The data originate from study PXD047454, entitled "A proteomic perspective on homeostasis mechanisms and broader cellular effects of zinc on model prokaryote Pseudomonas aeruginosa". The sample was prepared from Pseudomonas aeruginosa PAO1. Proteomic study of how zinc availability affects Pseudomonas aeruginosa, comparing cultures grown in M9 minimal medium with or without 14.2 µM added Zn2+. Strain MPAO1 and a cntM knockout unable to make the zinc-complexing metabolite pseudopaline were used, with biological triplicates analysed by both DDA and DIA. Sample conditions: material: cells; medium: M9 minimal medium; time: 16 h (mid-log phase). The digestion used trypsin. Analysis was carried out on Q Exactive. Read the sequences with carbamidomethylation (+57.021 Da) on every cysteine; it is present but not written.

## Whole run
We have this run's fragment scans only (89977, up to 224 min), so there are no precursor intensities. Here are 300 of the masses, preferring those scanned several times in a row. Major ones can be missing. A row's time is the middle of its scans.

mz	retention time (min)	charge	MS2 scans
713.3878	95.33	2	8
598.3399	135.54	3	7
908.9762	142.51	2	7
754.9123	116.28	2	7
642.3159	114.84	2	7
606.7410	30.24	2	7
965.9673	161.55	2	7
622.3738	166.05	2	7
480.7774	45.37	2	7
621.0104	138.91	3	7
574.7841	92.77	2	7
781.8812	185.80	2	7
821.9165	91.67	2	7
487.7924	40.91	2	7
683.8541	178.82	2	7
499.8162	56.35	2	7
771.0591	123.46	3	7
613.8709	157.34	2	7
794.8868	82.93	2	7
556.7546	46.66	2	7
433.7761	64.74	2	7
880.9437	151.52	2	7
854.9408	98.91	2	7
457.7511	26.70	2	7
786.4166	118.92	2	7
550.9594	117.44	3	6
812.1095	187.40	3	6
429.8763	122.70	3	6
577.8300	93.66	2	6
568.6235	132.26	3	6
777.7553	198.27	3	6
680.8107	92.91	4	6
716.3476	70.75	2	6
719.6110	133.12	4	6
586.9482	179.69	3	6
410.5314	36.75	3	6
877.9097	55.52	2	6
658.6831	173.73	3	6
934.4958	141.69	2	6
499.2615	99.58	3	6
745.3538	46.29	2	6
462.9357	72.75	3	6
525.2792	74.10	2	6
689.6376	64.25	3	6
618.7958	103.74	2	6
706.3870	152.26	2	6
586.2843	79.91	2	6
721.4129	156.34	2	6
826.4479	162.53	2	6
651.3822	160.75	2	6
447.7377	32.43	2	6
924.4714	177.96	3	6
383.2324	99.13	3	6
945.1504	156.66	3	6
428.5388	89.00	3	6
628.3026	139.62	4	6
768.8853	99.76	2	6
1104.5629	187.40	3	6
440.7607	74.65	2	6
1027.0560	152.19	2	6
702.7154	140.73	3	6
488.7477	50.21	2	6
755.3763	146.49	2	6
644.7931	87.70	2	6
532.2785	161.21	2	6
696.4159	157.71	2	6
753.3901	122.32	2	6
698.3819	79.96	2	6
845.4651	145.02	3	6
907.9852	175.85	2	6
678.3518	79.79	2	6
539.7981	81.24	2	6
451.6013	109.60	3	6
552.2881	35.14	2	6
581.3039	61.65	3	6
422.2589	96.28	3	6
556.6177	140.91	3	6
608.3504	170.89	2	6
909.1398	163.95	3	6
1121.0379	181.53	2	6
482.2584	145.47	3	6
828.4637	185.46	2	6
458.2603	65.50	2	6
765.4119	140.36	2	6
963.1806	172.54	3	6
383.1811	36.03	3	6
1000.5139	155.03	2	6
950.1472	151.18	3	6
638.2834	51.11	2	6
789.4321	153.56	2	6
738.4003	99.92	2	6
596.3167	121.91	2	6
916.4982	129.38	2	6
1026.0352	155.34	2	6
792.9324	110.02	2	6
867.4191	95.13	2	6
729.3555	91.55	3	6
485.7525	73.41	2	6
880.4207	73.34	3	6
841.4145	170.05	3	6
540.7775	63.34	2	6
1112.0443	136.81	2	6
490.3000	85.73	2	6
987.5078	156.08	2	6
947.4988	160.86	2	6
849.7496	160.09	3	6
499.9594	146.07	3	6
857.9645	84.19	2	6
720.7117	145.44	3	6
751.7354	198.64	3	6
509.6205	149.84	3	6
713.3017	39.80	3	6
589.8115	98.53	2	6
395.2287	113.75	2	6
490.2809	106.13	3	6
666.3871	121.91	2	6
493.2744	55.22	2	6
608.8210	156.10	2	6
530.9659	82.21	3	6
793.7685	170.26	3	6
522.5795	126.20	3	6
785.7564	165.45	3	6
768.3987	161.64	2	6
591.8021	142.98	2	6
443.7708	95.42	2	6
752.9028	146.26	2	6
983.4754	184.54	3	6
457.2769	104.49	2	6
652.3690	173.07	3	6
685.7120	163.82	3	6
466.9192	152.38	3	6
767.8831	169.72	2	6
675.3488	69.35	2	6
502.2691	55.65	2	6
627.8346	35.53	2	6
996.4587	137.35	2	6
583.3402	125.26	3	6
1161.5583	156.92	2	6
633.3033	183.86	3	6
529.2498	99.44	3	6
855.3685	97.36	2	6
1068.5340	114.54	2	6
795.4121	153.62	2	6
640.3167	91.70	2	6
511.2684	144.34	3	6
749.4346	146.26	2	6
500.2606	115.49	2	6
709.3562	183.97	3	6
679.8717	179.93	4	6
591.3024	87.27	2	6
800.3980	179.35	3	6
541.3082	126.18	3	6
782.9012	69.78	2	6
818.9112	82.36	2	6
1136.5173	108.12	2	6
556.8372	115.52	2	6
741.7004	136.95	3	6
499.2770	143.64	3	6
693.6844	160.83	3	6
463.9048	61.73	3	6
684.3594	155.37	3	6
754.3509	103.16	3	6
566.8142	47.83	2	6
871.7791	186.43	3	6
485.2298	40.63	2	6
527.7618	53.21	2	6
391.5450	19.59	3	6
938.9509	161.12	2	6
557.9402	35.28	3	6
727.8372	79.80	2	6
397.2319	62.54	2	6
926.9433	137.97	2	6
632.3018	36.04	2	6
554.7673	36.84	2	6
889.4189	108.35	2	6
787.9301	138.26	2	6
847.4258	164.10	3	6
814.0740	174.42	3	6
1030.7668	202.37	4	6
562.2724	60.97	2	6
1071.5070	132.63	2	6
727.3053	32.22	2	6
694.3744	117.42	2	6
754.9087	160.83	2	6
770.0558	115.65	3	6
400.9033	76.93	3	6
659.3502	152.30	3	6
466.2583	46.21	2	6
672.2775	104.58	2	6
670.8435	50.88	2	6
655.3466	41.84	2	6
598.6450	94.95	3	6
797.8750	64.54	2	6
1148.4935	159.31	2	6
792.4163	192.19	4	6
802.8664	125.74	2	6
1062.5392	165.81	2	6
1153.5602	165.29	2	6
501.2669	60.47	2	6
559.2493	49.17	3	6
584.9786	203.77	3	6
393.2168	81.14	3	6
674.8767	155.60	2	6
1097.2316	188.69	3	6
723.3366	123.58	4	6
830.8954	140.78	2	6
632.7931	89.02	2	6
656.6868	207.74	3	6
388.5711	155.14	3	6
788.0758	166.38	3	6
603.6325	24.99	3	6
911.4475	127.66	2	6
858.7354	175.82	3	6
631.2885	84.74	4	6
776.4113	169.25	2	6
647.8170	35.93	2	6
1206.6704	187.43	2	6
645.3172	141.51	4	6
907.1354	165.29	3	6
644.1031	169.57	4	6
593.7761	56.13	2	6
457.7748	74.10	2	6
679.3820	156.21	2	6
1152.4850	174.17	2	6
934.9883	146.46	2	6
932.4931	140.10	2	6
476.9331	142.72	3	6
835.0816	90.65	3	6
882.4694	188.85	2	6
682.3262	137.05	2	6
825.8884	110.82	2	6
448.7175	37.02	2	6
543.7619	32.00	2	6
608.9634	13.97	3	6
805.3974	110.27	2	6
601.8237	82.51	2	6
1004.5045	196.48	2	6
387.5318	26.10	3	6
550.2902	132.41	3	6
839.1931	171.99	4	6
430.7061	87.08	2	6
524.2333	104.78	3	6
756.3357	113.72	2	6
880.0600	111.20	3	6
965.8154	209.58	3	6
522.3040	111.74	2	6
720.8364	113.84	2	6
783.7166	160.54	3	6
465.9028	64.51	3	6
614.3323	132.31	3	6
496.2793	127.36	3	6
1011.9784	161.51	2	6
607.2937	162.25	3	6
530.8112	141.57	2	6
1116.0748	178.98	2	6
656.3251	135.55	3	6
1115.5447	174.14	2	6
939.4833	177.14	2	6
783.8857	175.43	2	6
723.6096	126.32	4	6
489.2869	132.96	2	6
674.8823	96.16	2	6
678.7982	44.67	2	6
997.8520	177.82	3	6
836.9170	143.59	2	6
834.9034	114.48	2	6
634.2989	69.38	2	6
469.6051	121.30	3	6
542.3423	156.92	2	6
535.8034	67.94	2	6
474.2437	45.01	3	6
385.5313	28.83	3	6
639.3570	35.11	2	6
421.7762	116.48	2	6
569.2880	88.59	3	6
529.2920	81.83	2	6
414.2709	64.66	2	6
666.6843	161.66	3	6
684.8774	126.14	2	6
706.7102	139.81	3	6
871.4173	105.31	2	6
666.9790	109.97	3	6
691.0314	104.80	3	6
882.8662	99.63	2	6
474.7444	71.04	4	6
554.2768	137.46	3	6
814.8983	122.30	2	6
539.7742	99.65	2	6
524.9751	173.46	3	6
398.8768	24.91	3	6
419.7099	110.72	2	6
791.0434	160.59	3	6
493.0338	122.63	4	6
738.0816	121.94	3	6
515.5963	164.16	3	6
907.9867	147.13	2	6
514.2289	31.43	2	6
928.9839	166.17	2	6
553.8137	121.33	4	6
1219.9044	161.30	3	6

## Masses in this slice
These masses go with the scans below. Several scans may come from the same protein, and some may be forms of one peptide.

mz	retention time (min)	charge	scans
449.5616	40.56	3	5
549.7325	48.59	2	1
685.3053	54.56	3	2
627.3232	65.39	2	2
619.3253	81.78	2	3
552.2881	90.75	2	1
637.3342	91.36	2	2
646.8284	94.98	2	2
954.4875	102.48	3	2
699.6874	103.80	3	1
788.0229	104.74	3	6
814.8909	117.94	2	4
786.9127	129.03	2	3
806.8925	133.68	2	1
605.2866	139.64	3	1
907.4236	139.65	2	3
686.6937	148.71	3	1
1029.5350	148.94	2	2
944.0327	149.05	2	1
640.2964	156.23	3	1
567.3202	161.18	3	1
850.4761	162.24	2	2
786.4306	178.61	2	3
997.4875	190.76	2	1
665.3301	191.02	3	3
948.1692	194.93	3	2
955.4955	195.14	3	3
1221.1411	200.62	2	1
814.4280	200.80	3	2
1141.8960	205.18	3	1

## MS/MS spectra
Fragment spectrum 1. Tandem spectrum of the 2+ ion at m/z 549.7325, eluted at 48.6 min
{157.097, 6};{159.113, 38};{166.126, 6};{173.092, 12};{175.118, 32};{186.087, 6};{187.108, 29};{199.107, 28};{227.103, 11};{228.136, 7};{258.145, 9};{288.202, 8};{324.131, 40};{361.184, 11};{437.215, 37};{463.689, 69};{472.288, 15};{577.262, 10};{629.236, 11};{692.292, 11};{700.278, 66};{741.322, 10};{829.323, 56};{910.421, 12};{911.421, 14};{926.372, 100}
Assignments:
* 173.09 = b2
* 258.15 = GLS internal
* 629.24 = y6
* 700.28 = y7
* 829.32 = y8
* 926.37 = y9
Call: ATPEAGLSDES with a sodium ion in place of a proton (+21.982 Da); the site is not settled
Estimated confidence: weak, 40%
Other candidates: nothing close

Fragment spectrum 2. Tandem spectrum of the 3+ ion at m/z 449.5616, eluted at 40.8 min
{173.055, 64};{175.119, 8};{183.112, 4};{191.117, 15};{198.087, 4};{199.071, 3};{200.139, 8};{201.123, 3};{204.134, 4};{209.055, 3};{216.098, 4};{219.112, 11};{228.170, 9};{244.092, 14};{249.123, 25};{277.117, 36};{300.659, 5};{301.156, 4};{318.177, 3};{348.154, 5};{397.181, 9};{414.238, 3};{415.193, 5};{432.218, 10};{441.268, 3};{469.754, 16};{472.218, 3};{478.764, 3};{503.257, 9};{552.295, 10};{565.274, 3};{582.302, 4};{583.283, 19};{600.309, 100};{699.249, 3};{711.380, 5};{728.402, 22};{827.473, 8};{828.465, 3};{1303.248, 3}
Assignments:
* 173.06 = b2
* 191.12 = AF-CO internal
* 204.13 = y2
* 216.10 = a3
* 219.11 = AF internal
* 228.17 = VK internal
* 244.09 = b3
* 249.12 = FE-CO internal
* 277.12 = FE internal
* 300.66 = y6++
* 318.18 = y3
* 348.15 = AFE internal
* 397.18 = PANN internal
* 414.24 = y8++
* 415.19 = y4-NH3
* 432.22 = y4
* 469.75 = y9-H2O++
* 478.76 = y9++
* 503.26 = y5
* 552.30 = y10++
* 583.28 = y6-NH3
* 600.31 = y6
* 711.38 = y7-NH3
* 728.40 = y7
* 827.47 = y8
Call: DGAFEVKPANNGK
Estimated confidence: very strong, 99%
Other candidates: nothing close

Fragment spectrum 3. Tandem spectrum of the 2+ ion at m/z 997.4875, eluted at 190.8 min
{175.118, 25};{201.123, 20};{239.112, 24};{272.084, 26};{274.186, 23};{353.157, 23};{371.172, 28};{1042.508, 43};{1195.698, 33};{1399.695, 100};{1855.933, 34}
Assignments:
* 175.12 = y1
* 239.11 = b2
* 353.16 = b3
* 1399.70 = y11
Call: THNLEPYFESFINNLR
Estimated confidence: strong, 90%
Other candidates: nothing close

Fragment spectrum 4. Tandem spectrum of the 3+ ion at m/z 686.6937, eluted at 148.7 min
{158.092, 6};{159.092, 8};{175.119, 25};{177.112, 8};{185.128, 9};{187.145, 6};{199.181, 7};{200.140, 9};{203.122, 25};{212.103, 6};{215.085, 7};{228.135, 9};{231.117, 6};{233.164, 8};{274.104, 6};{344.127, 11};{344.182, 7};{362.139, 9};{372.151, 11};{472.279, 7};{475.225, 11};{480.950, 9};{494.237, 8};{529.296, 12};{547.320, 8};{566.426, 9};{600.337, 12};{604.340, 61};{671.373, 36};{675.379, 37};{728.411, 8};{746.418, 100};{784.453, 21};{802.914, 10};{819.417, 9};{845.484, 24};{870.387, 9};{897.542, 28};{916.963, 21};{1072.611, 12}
Assignments:
* 158.09 = y1-NH3
* 175.12 = y1
* 185.13 = LA internal
* 200.14 = NL-CO internal
* 203.12 = a2
* 228.14 = NL internal
* 231.12 = b2
* 547.32 = y5
* 604.34 = y6
* 675.38 = y7
* 728.41 = y8-H2O
* 746.42 = y8
* 845.48 = y9
* 1072.61 = y11
Call: VMTSGPENAVNLVAAGSTLAR
Estimated confidence: strong, 90%
Other candidates: nothing close

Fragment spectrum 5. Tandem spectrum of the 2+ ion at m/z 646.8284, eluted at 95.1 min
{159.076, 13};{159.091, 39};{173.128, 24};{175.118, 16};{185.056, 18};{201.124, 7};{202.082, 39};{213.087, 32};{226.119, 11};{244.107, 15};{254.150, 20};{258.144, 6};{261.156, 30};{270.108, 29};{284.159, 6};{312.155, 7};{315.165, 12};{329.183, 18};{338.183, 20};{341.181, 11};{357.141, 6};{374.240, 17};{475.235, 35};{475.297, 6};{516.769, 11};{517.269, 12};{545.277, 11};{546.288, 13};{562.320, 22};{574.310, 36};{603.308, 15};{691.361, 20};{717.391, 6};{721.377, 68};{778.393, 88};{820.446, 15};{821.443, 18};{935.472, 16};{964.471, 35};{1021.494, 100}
Assignments:
* 159.08 = b2
* 159.09 = immonium W
* 173.13 = SI-CO internal
* 201.12 = SI internal
* 244.11 = GW internal
* 254.15 = b3-H2O
* 258.14 = SIG internal
* 261.16 = y2
* 329.18 = b4
* 374.24 = y3
* 562.32 = y5
* 691.36 = y6
* 778.39 = y7
* 964.47 = y8
* 1021.49 = y9
Call: ASIGWSESTLNK
Estimated confidence: very strong, 99%
Other candidates: nothing close

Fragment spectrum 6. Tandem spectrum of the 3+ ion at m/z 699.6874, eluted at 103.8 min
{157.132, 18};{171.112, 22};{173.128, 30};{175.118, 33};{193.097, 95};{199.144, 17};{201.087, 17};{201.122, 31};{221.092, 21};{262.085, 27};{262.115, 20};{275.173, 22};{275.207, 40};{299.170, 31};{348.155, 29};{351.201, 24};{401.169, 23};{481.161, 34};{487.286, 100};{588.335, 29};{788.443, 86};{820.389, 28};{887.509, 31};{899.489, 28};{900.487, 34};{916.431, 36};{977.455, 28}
Assignments:
* 173.13 = SI-CO internal
* 193.10 = a2
* 201.12 = SI internal
* 221.09 = b2
* 262.09 = NM[Oxidation] internal
* 275.21 = y2
* 487.29 = y4
* 588.34 = y5
* 788.44 = y7
* 887.51 = y8
Call: GYINM[Oxidation]DIASTQVSITPDKK
Estimated confidence: strong, 90%
Other candidates: nothing close

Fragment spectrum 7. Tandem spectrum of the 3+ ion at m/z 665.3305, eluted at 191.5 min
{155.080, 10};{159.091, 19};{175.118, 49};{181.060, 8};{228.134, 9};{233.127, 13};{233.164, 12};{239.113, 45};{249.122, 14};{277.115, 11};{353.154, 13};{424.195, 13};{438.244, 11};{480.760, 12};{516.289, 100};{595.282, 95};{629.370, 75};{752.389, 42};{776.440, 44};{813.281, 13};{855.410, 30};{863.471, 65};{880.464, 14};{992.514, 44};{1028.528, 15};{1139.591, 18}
Same neutral mass as scan 3, at another charge. Shared peaks include that scan's b2, b3 and y1.
Assignments:
* 175.12 = y1
* 228.13 = NL internal
* 239.11 = b2
* 249.12 = FE-CO internal
* 277.12 = FE internal
* 353.15 = b3
* 516.29 = y4
* 595.28 = b5
* 629.37 = y5
* 776.44 = y6
* 863.47 = y7
* 992.51 = y8
* 1139.59 = y9
Call: THNLEPYFESFINNLR
Estimated confidence: very strong, 99%
Other candidates: nothing close

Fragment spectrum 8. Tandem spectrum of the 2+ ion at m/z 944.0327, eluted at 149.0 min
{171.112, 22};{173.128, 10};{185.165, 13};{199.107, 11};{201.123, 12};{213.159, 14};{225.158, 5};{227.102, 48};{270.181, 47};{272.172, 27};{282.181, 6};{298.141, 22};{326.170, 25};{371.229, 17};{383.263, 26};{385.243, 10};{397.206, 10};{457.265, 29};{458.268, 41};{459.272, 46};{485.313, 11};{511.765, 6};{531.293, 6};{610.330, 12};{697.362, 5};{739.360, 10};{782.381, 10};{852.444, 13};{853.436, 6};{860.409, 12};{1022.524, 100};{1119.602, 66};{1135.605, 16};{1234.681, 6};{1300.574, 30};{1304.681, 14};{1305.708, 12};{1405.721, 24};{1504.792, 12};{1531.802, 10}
Assignments:
* 171.11 = b2
* 270.18 = b3
* 371.23 = IVTG internal
* 383.26 = b4
* 739.36 = y7
* 852.44 = y8
* 1119.60 = y11
* 1304.68 = y13
* 1405.72 = y14
* 1504.79 = y15
Call: AVVIVTGQPGILSGGYDLK
Estimated confidence: strong, 90%
Other candidates: nothing close
Probable second peptide in the scan: QRIPDGDAQGFDPEAVLPEVAQPEPR (3+), giving y2 272.17, b5 610.33, y6 697.36, b7 782.38, y9 1022.52, y10 1135.61, y11 1234.68, y12 1305.71, y14 1531.80

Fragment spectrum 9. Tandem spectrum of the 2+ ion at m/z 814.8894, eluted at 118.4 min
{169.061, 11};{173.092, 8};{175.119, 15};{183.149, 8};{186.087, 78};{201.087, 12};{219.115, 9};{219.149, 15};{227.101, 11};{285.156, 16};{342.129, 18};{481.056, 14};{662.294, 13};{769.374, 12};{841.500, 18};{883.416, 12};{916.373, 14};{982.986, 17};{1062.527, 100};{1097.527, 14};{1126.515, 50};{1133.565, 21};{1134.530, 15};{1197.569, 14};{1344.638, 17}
Assignments:
* 169.06 = b2-NH3
* 175.12 = y1
* 186.09 = b2
* 219.12 = FA internal
* 285.16 = b3
* 916.37 = y7
* 1126.52 = y9
* 1197.57 = y10
* 1344.64 = y11
Call: GQVFAPLTDNYTM[Oxidation]R
Estimated confidence: strong, 90%
Other candidates: nothing close

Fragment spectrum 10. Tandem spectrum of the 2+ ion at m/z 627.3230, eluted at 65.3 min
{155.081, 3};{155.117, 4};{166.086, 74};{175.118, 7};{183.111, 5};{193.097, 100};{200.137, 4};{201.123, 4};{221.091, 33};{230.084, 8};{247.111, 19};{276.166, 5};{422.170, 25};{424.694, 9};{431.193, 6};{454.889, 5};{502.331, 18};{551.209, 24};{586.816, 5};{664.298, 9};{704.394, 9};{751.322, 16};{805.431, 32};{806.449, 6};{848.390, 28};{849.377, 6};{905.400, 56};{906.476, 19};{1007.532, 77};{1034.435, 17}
Assignments:
* 175.12 = y1
* 183.11 = b2-CH4SO
* 247.11 = b2
* 276.17 = y2
* 431.19 = b4-H2O
* 502.33 = y4
* 704.39 = y6
* 805.43 = y7
* 906.48 = y8
* 1007.53 = y9
Call: VM[Oxidation]TTTSDLITR
Estimated confidence: very strong, 99%
Other candidates: nothing close
Probable second peptide in the scan: GYEGPSLECDK (2+), giving b2 221.09, y3 422.17, y4 551.21, y5 664.30, y6 751.32, y8 905.40, y9 1034.44

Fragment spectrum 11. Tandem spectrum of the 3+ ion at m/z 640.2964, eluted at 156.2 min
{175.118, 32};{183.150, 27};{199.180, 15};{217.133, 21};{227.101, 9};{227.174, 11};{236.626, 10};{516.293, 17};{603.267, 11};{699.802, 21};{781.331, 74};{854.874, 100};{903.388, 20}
Assignments:
* 175.12 = y1
* 183.15 = a2
* 699.80 = y12++
* 781.33 = y13++
* 854.87 = y14++
* 903.39 = y15++
Call: LPFYENYYAGGFNSVR with a sodium ion in place of a proton (+21.982 Da) (unlocalised)
Estimated confidence: weak, 40%
Other candidates: nothing close

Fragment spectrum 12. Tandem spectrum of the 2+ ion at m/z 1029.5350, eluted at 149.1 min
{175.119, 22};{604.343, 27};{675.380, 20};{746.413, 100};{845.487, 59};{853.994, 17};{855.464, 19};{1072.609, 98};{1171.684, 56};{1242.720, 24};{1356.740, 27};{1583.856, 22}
Same neutral mass as scan 4, at another charge and at about the same time. Shared peaks include scan 4's y1, y6, y7, y8, y9 and y11.
Assignments:
* 175.12 = y1
* 604.34 = y6
* 675.38 = y7
* 746.41 = y8
* 845.49 = y9
* 1072.61 = y11
* 1171.68 = y12
* 1242.72 = y13
Call: VMTSGPENAVNLVAAGSTLAR
Estimated confidence: strong, 90%
Other candidates: nothing close

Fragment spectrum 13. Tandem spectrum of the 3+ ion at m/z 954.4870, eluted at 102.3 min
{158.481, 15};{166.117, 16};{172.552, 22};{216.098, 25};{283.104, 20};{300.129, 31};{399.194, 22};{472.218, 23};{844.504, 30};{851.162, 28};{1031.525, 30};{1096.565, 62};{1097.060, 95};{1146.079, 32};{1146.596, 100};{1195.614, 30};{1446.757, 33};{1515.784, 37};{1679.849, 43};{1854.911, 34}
Assignments:
* 300.13 = NGQ internal
* 472.22 = b5
* 844.50 = y8
* 1096.57 = y21++
* 1097.06 = y21++ isotope
* 1146.08 = y22++
* 1195.61 = y23++
* 1515.78 = y15
Call: ATNGQVVGQSQLYASQANAEAGVQSVKR
Estimated confidence: weak, 60%
Other candidates: nothing close

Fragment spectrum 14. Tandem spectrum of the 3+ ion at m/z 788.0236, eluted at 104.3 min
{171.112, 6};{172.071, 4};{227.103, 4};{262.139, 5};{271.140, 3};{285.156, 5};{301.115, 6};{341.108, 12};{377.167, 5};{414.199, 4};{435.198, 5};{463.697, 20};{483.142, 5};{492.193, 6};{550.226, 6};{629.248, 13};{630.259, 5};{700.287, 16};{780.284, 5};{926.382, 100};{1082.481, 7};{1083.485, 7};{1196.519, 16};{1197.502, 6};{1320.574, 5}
Assignments:
* 171.11 = b2
* 172.07 = GN internal
* 227.10 = PE internal
* 262.14 = y2
* 271.14 = VNG internal
* 285.16 = b3
* 301.12 = GNE internal
* 377.17 = y3
* 414.20 = b4
* 435.20 = PEAH internal
* 463.70 = y8++
* 492.19 = y4
* 550.23 = PEAHD internal
* 629.25 = y5
* 700.29 = y6
* 926.38 = y8
* 1082.48 = y10
* 1083.49 = y10 isotope
* 1196.52 = y11
* 1320.57 = b13-NH3
Call: LGNEGYTFANVNGVPEAHDDDK
Estimated confidence: very strong, 99%
Other candidates: nothing close

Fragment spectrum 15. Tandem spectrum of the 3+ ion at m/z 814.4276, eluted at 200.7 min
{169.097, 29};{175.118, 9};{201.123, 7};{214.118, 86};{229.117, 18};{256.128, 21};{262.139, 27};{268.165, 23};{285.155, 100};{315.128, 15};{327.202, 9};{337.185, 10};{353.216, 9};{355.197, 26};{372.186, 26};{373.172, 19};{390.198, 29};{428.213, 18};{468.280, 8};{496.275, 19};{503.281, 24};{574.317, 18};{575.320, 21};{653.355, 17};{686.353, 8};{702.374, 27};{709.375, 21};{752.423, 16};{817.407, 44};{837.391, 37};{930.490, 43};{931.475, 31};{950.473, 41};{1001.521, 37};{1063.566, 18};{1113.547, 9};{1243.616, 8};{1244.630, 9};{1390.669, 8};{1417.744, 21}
Assignments:
* 169.10 = PA internal
* 201.12 = IS internal
* 214.12 = b2
* 229.12 = ID internal
* 256.13 = SPA internal
* 262.14 = y2
* 268.17 = PAV internal
* 285.16 = b3
* 315.13 = DQA internal
* 355.20 = SPAV internal
* 372.19 = y3-H2O
* 373.17 = y3-NH3
* 390.20 = y3
* 428.21 = QALD internal
* 496.28 = PAVID internal
* 503.28 = y4
* 574.32 = y5
* 653.36 = b7
* 702.37 = y6
* 752.42 = b8
* 817.41 = y7
* 930.49 = y8
* 1001.52 = y9
* 1243.62 = y11
* 1390.67 = y12
Call: VNAISPAVIDAFNQALDQALQDK
Estimated confidence: very strong, 99%
Other candidates: nothing close

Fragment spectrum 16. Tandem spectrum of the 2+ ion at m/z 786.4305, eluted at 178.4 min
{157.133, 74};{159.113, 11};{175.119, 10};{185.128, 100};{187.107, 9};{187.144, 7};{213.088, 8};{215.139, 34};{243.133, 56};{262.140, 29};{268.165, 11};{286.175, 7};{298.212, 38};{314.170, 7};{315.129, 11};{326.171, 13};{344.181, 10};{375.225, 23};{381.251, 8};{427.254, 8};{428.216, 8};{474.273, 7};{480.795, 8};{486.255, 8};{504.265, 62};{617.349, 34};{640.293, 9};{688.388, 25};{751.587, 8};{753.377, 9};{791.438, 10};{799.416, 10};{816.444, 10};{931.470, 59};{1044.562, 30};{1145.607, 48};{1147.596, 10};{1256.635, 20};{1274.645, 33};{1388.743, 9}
Assignments:
* 157.13 = a2
* 185.13 = b2
* 187.14 = TL-CO internal
* 215.14 = TL internal
* 243.13 = LE internal
* 262.14 = y2
* 298.21 = b3
* 314.17 = AIE internal
* 315.13 = DQA internal
* 326.17 = LET-H2O internal
* 344.18 = LET internal
* 375.23 = y3
* 427.25 = b4
* 428.22 = LDQA internal
* 486.26 = y4-H2O
* 504.27 = y4
* 617.35 = y5
* 688.39 = y6
* 799.42 = y7-NH3
* 816.44 = y7
* 931.47 = y8
* 1044.56 = y9
* 1145.61 = y10
* 1256.64 = y11-H2O
* 1274.65 = y11
Call: ALLETLDQAIELDK
Estimated confidence: very strong, 99%
Other candidates: nothing close

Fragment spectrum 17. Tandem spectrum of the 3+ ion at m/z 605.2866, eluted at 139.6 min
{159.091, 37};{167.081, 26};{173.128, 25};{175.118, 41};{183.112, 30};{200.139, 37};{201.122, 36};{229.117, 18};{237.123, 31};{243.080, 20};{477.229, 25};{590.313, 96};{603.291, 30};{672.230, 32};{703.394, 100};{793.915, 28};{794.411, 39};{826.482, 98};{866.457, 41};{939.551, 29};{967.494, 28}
Assignments:
* 159.09 = immonium W
* 201.12 = ID-CO internal
* 229.12 = ID internal
* 243.08 = b2-NH3
* 477.23 = y4
* 590.31 = y5
* 672.23 = b6-NH3
* 703.39 = y6
* 866.46 = y7
* 967.49 = y8
Call: QMEGGWASTYLIDQSK
Estimated confidence: strong, 90%
Other candidates: nothing close

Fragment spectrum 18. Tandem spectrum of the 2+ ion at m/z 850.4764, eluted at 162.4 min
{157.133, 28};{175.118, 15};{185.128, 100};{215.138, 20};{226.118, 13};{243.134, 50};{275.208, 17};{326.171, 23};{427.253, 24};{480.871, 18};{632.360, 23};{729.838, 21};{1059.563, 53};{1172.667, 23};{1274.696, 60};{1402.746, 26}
Compared with scan 16, the neutral mass is about 128.09 Da heavier. Recurring here: that scan's b2 and b4. Moved by the same mass: that scan's y4 to 632.36 (y5 here), y8 to 1059.56 (y9 here), y9 to 1172.67 (y10 here), y11 to 1402.75 (y12 here).
Assignments:
* 157.13 = a2
* 185.13 = b2
* 215.14 = TL internal
* 243.13 = LE internal
* 275.21 = y2
* 427.25 = b4
* 632.36 = y5
* 1059.56 = y9
* 1172.67 = y10
* 1402.75 = y12
Call: ALLETLDQAIELDKK
Estimated confidence: very strong, 99%
Other candidates: nothing close

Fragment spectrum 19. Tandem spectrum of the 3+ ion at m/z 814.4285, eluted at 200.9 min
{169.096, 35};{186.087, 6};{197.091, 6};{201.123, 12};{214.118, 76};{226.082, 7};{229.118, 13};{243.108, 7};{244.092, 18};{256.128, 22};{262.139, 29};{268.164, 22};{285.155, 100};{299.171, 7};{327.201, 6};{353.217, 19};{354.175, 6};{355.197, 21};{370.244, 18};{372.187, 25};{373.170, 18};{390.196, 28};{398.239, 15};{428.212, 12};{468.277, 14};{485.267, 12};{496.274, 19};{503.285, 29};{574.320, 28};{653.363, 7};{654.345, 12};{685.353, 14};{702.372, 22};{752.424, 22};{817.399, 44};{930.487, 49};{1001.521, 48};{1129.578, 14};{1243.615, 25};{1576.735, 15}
The same precursor as scan 15 and at about the same time. Recurring here: that scan's y3, y4, y5, y6, y7, y8, y9 and y11.
Assignments:
* 169.10 = PA internal
* 186.09 = NA internal
* 197.09 = b2-NH3
* 201.12 = IS internal
* 214.12 = b2
* 229.12 = ID internal
* 243.11 = NQ internal
* 244.09 = DQ internal
* 256.13 = SPA internal
* 262.14 = y2
* 268.16 = PAV internal
* 285.16 = b3
* 299.17 = NAI internal
* 355.20 = SPAV internal
* 370.24 = a4
* 372.19 = y3-H2O
* 373.17 = y3-NH3
* 390.20 = y3
* 398.24 = b4
* 428.21 = QALD internal
* 485.27 = b5
* 496.27 = PAVID internal
* 503.29 = y4
* 574.32 = y5
* 653.36 = b7
* 685.35 = y6-NH3
* 702.37 = y6
* 752.42 = b8
* 817.40 = y7
* 930.49 = y8
* 1001.52 = y9
* 1129.58 = y10
* 1243.62 = y11
* 1576.74 = y14
Call: VNAISPAVIDAFNQALDQALQDK
Estimated confidence: very strong, 99%
Other candidates: nothing close

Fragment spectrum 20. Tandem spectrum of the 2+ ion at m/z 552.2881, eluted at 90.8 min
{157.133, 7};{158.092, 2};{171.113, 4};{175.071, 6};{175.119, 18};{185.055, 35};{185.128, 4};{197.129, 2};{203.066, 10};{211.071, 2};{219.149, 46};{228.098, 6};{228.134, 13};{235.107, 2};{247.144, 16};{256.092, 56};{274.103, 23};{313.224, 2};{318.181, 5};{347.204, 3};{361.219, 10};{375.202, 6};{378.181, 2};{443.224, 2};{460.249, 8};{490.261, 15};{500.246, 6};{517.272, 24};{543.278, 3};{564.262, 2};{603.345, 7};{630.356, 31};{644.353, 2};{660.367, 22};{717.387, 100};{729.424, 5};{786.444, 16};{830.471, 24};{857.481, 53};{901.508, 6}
Assignments:
* 157.13 = AL-CO internal
* 158.09 = y1-NH3
* 171.11 = LG internal
* 175.07 = a2
* 175.12 = y1
* 185.06 = b2-H2O
* 185.13 = AL internal
* 203.07 = b2
* 228.13 = LGG internal
* 256.09 = b3-H2O
* 274.10 = b3
* 361.22 = y3
* 490.26 = y4
* 543.28 = precursor-H2O++
* 603.35 = y5
* 660.37 = y6
* 717.39 = y7
* 830.47 = y8
* 901.51 = y9
Call: DSALGGIESVR
Estimated confidence: very strong, 99%
Other candidates: nothing close
Probable second peptide in the scan: FVAGVLGPTSR (2+), giving b2 247.14, b3 318.18, b4 375.20, y4 460.25, y5 517.27, y6 630.36, y7 729.42, y8 786.44, y9 857.48

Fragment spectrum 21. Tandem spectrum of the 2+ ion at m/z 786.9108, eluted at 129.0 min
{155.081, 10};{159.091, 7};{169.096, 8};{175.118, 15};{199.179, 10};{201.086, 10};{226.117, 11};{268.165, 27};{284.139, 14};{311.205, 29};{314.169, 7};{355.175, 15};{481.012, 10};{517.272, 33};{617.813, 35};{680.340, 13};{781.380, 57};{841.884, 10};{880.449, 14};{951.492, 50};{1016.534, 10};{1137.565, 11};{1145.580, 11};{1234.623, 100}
Assignments:
* 155.08 = GP internal
* 159.09 = immonium W
* 169.10 = PA internal
* 175.12 = y1
* 226.12 = GPA internal
* 268.17 = b3
* 284.14 = PW internal
* 355.18 = APW internal
* 517.27 = y5
* 617.81 = y11++
* 680.34 = y6
* 781.38 = y7
* 880.45 = y8
* 951.49 = y9
* 1137.57 = y10
* 1234.62 = y11
Call: IGPAPWAVTYGPSTR
Estimated confidence: very strong, 99%
Other candidates: nothing close

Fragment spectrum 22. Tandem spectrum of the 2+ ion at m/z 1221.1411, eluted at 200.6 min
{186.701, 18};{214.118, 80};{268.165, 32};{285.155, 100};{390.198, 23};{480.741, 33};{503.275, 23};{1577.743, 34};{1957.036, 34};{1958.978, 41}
Same neutral mass as scan 19, in a different charge state and at about the same time. The peaks in common include scan 19's b2, b3 and y3.
Assignments:
* 214.12 = b2
* 268.17 = PAV internal
* 285.16 = b3
* 390.20 = y3
Call: VNAISPAVIDAFNQALDQALQDK
Estimated confidence: weak, 60%
Other candidates: nothing close

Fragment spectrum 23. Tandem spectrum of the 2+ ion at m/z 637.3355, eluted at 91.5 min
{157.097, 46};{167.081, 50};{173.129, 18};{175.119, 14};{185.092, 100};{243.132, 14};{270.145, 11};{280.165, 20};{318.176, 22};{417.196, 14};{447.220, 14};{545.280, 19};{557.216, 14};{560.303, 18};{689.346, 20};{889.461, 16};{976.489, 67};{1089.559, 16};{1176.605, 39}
Assignments:
* 157.10 = a2
* 167.08 = b2-H2O
* 185.09 = b2
* 243.13 = IE internal
* 280.17 = b3-H2O
* 318.18 = y3
* 417.20 = SSIE internal
* 447.22 = y4
* 560.30 = y5
* 689.35 = y6
* 889.46 = y8
* 976.49 = y9
* 1176.61 = y11
Call: PSISSIEIEGNK
Estimated confidence: very strong, 99%
Other candidates: nothing close

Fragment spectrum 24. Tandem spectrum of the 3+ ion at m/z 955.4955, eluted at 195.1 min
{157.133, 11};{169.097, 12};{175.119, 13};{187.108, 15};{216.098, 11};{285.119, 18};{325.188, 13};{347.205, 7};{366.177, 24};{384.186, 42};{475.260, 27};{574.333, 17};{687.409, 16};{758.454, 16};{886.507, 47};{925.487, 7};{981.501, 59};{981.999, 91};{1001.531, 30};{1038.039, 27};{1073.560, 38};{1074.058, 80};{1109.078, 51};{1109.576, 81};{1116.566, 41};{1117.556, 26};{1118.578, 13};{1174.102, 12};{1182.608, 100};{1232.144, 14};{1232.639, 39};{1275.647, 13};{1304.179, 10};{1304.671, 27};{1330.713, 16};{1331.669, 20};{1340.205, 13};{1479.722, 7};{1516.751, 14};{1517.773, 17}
Assignments:
* 169.10 = b2-H2O
* 175.12 = y1
* 187.11 = b2
* 216.10 = SAG internal
* 325.19 = PLN internal
* 347.21 = y3
* 384.19 = b5-H2O
* 475.26 = y4
* 574.33 = y5
* 687.41 = y6
* 758.45 = y7
* 886.51 = y8
* 981.50 = y18++
* 982.00 = y18++ isotope
* 1001.53 = y9
* 1038.04 = y19++
* 1073.56 = y20++
* 1074.06 = y20++ isotope
* 1109.08 = y21++
* 1109.58 = y21++ isotope
* 1116.57 = y10
* 1174.10 = y22-NH3++
* 1182.61 = y22++
* 1232.14 = y23++
* 1232.64 = y23++ isotope
* 1275.65 = y24++
* 1304.18 = y25++
* 1304.67 = y25++ isotope
* 1330.71 = y12
* 1516.75 = b16-H2O
* 1517.77 = b16-NH3
Call: VSAGSVFAALPLNVGETIDDQALVQATR and a sodium ion in place of a proton (+21.982 Da), position not fixed by the fragments
Estimated confidence: strong, 90%
Other candidates: nothing close

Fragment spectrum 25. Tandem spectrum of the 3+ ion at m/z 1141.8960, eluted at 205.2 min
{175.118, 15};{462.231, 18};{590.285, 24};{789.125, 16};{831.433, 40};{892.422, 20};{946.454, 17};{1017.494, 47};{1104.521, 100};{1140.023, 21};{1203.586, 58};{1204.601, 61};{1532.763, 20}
Assignments:
* 175.12 = y1
* 462.23 = y4
* 590.29 = y5
* 831.43 = y7
* 892.42 = b8
* 946.45 = y8
* 1017.49 = y9
* 1104.52 = y10
* 1203.59 = y11
* 1532.76 = y14
Call: SVINAEMFSPAAAVDAGFLDTLVSADQLQESAR
Estimated confidence: strong, 90%
Other candidates: nothing close

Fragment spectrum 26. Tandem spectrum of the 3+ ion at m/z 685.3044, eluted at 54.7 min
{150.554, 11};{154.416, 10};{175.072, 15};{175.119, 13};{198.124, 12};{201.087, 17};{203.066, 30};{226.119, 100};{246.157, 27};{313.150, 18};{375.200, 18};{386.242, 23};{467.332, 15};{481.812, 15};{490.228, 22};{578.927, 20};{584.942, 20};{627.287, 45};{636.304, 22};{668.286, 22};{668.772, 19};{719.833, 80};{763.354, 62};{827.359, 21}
Assignments: no assignments
Call: none found

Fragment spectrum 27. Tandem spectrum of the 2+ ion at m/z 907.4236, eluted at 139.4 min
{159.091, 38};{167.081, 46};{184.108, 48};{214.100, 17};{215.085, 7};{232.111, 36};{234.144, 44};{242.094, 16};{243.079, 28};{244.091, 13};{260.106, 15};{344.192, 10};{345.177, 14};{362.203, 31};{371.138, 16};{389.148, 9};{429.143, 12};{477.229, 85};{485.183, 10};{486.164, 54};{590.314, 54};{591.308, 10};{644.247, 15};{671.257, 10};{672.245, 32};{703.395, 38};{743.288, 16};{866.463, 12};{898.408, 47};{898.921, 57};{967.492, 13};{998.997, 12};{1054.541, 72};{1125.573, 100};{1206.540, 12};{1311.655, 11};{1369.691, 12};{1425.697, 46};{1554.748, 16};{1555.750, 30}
Same neutral mass as scan 17, in a different charge state and at about the same time. The peaks in common include scan 17's y4, y5, y6 and y7.
Assignments:
* 159.09 = immonium W
* 232.11 = a2
* 234.14 = y2
* 242.09 = b2-H2O
* 243.08 = b2-NH3
* 244.09 = DQ internal
* 260.11 = b2
* 344.19 = y3-H2O
* 345.18 = y3-NH3
* 362.20 = y3
* 371.14 = b3-H2O
* 389.15 = b3
* 429.14 = b4-NH3
* 477.23 = y4
* 485.18 = b5-H2O
* 486.16 = b5-NH3
* 590.31 = y5
* 671.26 = b6-H2O
* 672.25 = b6-NH3
* 703.40 = y6
* 866.46 = y7
* 1054.54 = y9
* 1125.57 = y10
* 1311.66 = y11
* 1425.70 = y13
* 1554.75 = y14
* 1555.75 = y14 isotope
Call: QMEGGWASTYLIDQSK
Estimated confidence: very strong, 99%
Other candidates: nothing close

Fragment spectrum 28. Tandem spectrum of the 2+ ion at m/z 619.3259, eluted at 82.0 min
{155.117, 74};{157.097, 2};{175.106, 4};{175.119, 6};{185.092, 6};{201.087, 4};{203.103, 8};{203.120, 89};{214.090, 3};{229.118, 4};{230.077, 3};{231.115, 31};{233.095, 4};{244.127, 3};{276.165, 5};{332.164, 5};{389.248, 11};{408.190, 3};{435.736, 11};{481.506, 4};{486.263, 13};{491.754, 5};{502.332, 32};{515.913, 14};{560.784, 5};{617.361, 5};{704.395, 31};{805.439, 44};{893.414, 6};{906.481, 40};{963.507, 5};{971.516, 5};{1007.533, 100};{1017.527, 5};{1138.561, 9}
Against scan 10, this peptide measures about 15.99 Da lighter. The peaks in common include scan 10's y1, y2, y4, y6, y7, y8 and y9. Shifted by that mass: that scan's b2 to 231.12.
Assignments:
* 175.11 = TT-CO internal
* 175.12 = y1
* 185.09 = TT-H2O internal
* 203.10 = TT internal
* 203.12 = a2
* 229.12 = DL internal
* 231.12 = b2
* 233.10 = MT internal
* 276.17 = y2
* 332.16 = b3
* 389.25 = y3
* 502.33 = y4
* 560.78 = y10-H2O++
* 617.36 = y5
* 704.40 = y6
* 805.44 = y7
* 906.48 = y8
* 1007.53 = y9
* 1138.56 = y10
Call: VMTTTSDLITR
Estimated confidence: very strong, 99%
Other candidates: nothing close

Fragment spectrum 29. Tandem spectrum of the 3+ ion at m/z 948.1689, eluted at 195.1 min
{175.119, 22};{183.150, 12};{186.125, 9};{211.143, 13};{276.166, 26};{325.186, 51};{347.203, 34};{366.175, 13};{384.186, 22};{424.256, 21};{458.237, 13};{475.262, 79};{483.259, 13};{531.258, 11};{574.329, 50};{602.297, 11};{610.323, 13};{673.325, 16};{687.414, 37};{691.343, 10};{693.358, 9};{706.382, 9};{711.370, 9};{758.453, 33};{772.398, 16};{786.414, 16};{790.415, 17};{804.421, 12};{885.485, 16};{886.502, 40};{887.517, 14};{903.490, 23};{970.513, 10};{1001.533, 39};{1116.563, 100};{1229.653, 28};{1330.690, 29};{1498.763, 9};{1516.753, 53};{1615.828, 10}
Compared with scan 24, the neutral mass is about 21.98 Da lighter. Recurring here: scan 24's y4, y5, y6, y7, y8, y9, y10 and y12. Shifted by that mass, divided by the ion's charge: that scan's y18++ to 970.51.
Assignments:
* 175.12 = y1
* 183.15 = LP-CO internal
* 211.14 = LP internal
* 276.17 = y2
* 325.19 = PLN internal
* 347.20 = y3
* 384.19 = b5-H2O
* 424.26 = PLNV internal
* 458.24 = y4-NH3
* 475.26 = y4
* 483.26 = b6-H2O
* 574.33 = y5
* 610.32 = PLNVGE internal
* 687.41 = y6
* 758.45 = y7
* 772.40 = b9-H2O
* 790.42 = b9
* 885.49 = b10-H2O
* 886.50 = y8
* 903.49 = b10
* 970.51 = y18++
* 1001.53 = y9
* 1116.56 = y10
* 1229.65 = y11
* 1330.69 = y12
* 1498.76 = y14-H2O
* 1516.75 = y14
* 1615.83 = y15
Call: VSAGSVFAALPLNVGETIDDQALVQATR
Estimated confidence: very strong, 99%
Other candidates: nothing close

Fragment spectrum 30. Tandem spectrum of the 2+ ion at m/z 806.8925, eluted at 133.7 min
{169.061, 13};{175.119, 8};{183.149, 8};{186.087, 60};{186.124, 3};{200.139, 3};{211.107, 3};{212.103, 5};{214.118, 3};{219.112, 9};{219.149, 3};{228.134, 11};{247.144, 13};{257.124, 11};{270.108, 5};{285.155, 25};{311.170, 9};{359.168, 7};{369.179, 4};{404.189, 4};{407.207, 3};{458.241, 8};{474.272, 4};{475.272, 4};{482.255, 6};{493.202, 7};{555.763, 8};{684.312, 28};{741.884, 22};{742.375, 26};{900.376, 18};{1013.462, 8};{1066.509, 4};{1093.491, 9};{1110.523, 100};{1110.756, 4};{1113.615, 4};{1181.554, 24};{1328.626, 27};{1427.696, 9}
Against scan 9, this peptide measures about 15.99 Da lighter. Shared peaks include scan 9's b2, b3 and y1. Moved by the same mass: that scan's y7 to 900.38, y9 to 1110.52, y10 to 1181.55, y11 to 1328.63.
Assignments:
* 169.06 = b2-NH3
* 175.12 = y1
* 186.09 = b2
* 200.14 = QV-CO internal
* 219.11 = FA internal
* 219.15 = VF-CO internal
* 228.13 = QV internal
* 247.14 = VF internal
* 285.16 = b3
* 407.21 = y3
* 555.76 = y9++
* 684.31 = y5
* 900.38 = y7
* 1013.46 = y8
* 1093.49 = y9-NH3
* 1110.52 = y9
* 1181.55 = y10
* 1328.63 = y11
* 1427.70 = y12
Call: GQVFAPLTDNYTMR
Estimated confidence: very strong, 99%
Other candidates: nothing close

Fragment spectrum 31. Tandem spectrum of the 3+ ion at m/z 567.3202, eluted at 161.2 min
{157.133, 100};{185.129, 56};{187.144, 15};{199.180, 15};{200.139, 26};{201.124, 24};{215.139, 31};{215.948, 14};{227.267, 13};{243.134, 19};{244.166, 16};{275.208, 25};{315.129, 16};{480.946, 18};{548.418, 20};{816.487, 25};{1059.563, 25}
The same neutral mass as scan 18, in a different charge state. Recurring here: scan 18's b2, y2 and y9.
Assignments:
* 157.13 = a2
* 185.13 = b2
* 187.14 = TL-CO internal
* 215.14 = TL internal
* 243.13 = LE internal
* 275.21 = y2
* 315.13 = DQA internal
* 816.49 = y7
* 1059.56 = y9
Call: ALLETLDQAIELDKK
Estimated confidence: strong, 90%
Other candidates: nothing close

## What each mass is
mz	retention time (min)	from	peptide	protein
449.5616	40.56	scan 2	DGAFEVKPANNGK	PA0329
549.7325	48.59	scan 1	ATPEAGLSDES plus a sodium ion in place of a proton (+21.982 Da), site not determined (only a guess)	PA0329, if the peptide is right
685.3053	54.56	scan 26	not assigned	-
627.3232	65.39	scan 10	VM[Oxidation]TTTSDLITR	opr86
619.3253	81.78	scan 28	VMTTTSDLITR	opr86
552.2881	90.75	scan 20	DSALGGIESVR	PA0329
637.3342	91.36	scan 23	PSISSIEIEGNK	opr86
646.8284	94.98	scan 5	ASIGWSESTLNK	opr86
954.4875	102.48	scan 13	ATNGQVVGQSQLYASQANAEAGVQSVKR (uncertain)	PA0329, if the peptide is right
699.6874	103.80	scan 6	GYINM[Oxidation]DIASTQVSITPDKK	opr86
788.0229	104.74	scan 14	LGNEGYTFANVNGVPEAHDDDK	opr86
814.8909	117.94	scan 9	GQVFAPLTDNYTM[Oxidation]R	opr86
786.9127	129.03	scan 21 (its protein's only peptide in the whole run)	IGPAPWAVTYGPSTR	Penicillin acylase family protein (Q9I6I6) (rests on one peptide)
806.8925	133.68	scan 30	GQVFAPLTDNYTMR	opr86
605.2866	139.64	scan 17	QMEGGWASTYLIDQSK	opr86
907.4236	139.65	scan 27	QMEGGWASTYLIDQSK	opr86
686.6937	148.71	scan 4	VMTSGPENAVNLVAAGSTLAR	Probable enoyl-CoA hydratase/isomerase (Q9I2Y9)
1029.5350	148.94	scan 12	VMTSGPENAVNLVAAGSTLAR	Probable enoyl-CoA hydratase/isomerase (Q9I2Y9)
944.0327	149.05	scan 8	AVVIVTGQPGILSGGYDLK	Probable enoyl-CoA hydratase/isomerase (Q9I2Y9)
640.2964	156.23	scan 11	LPFYENYYAGGFNSVR and a sodium ion in place of a proton (+21.982 Da), position not fixed by the fragments (only a guess)	opr86, if the peptide is right
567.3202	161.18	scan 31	ALLETLDQAIELDKK	Probable enoyl-CoA hydratase/isomerase (Q9I2Y9)
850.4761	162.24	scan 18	ALLETLDQAIELDKK	Probable enoyl-CoA hydratase/isomerase (Q9I2Y9)
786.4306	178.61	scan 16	ALLETLDQAIELDK	Probable enoyl-CoA hydratase/isomerase (Q9I2Y9)
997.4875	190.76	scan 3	THNLEPYFESFINNLR	KRT1 of Homo sapiens (or a close relative), a contaminant
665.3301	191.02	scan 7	THNLEPYFESFINNLR	KRT1 of Homo sapiens (or a close relative), a contaminant
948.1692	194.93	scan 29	VSAGSVFAALPLNVGETIDDQALVQATR	opr86
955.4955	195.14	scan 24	VSAGSVFAALPLNVGETIDDQALVQATR with a sodium ion in place of a proton (+21.982 Da) (unlocalised)	opr86
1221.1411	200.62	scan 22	VNAISPAVIDAFNQALDQALQDK (uncertain)	Probable enoyl-CoA hydratase/isomerase (Q9I2Y9), if the peptide is right
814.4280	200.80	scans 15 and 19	VNAISPAVIDAFNQALDQALQDK	Probable enoyl-CoA hydratase/isomerase (Q9I2Y9)
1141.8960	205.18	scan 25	SVINAEMFSPAAAVDAGFLDTLVSADQLQESAR	Probable enoyl-CoA hydratase/isomerase (Q9I2Y9)

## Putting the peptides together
- Scans 2 and 20: 2 peptides of UPF0339 protein PA0329 (PA0329, Q9I6G2). These scans cover residues 37-47 and 53-65 of its 110 residues. Scans 1 and 13 may belong here too.
- Scans 4, 8, 12, 15, 16, 18, 19, 25 and 31: 6 peptides of Probable enoyl-CoA hydratase/isomerase (PA1748, Q9I2Y9). These scans cover residues 23-85, 156-188 and 212-226 of its 229 residues. Scan 22 may belong here too.
- Scans 5, 6, 9, 10, 14, 17, 23, 24, 27, 28, 29 and 30: 8 peptides of Outer membrane protein assembly factor BamA (opr86, Q9HXY4). These scans cover residues 36-63, 91-102, 233-251, 299-309, 311-332, 370-385, 563-574 and 606-619 of its 797 residues. Scan 11 may belong here too.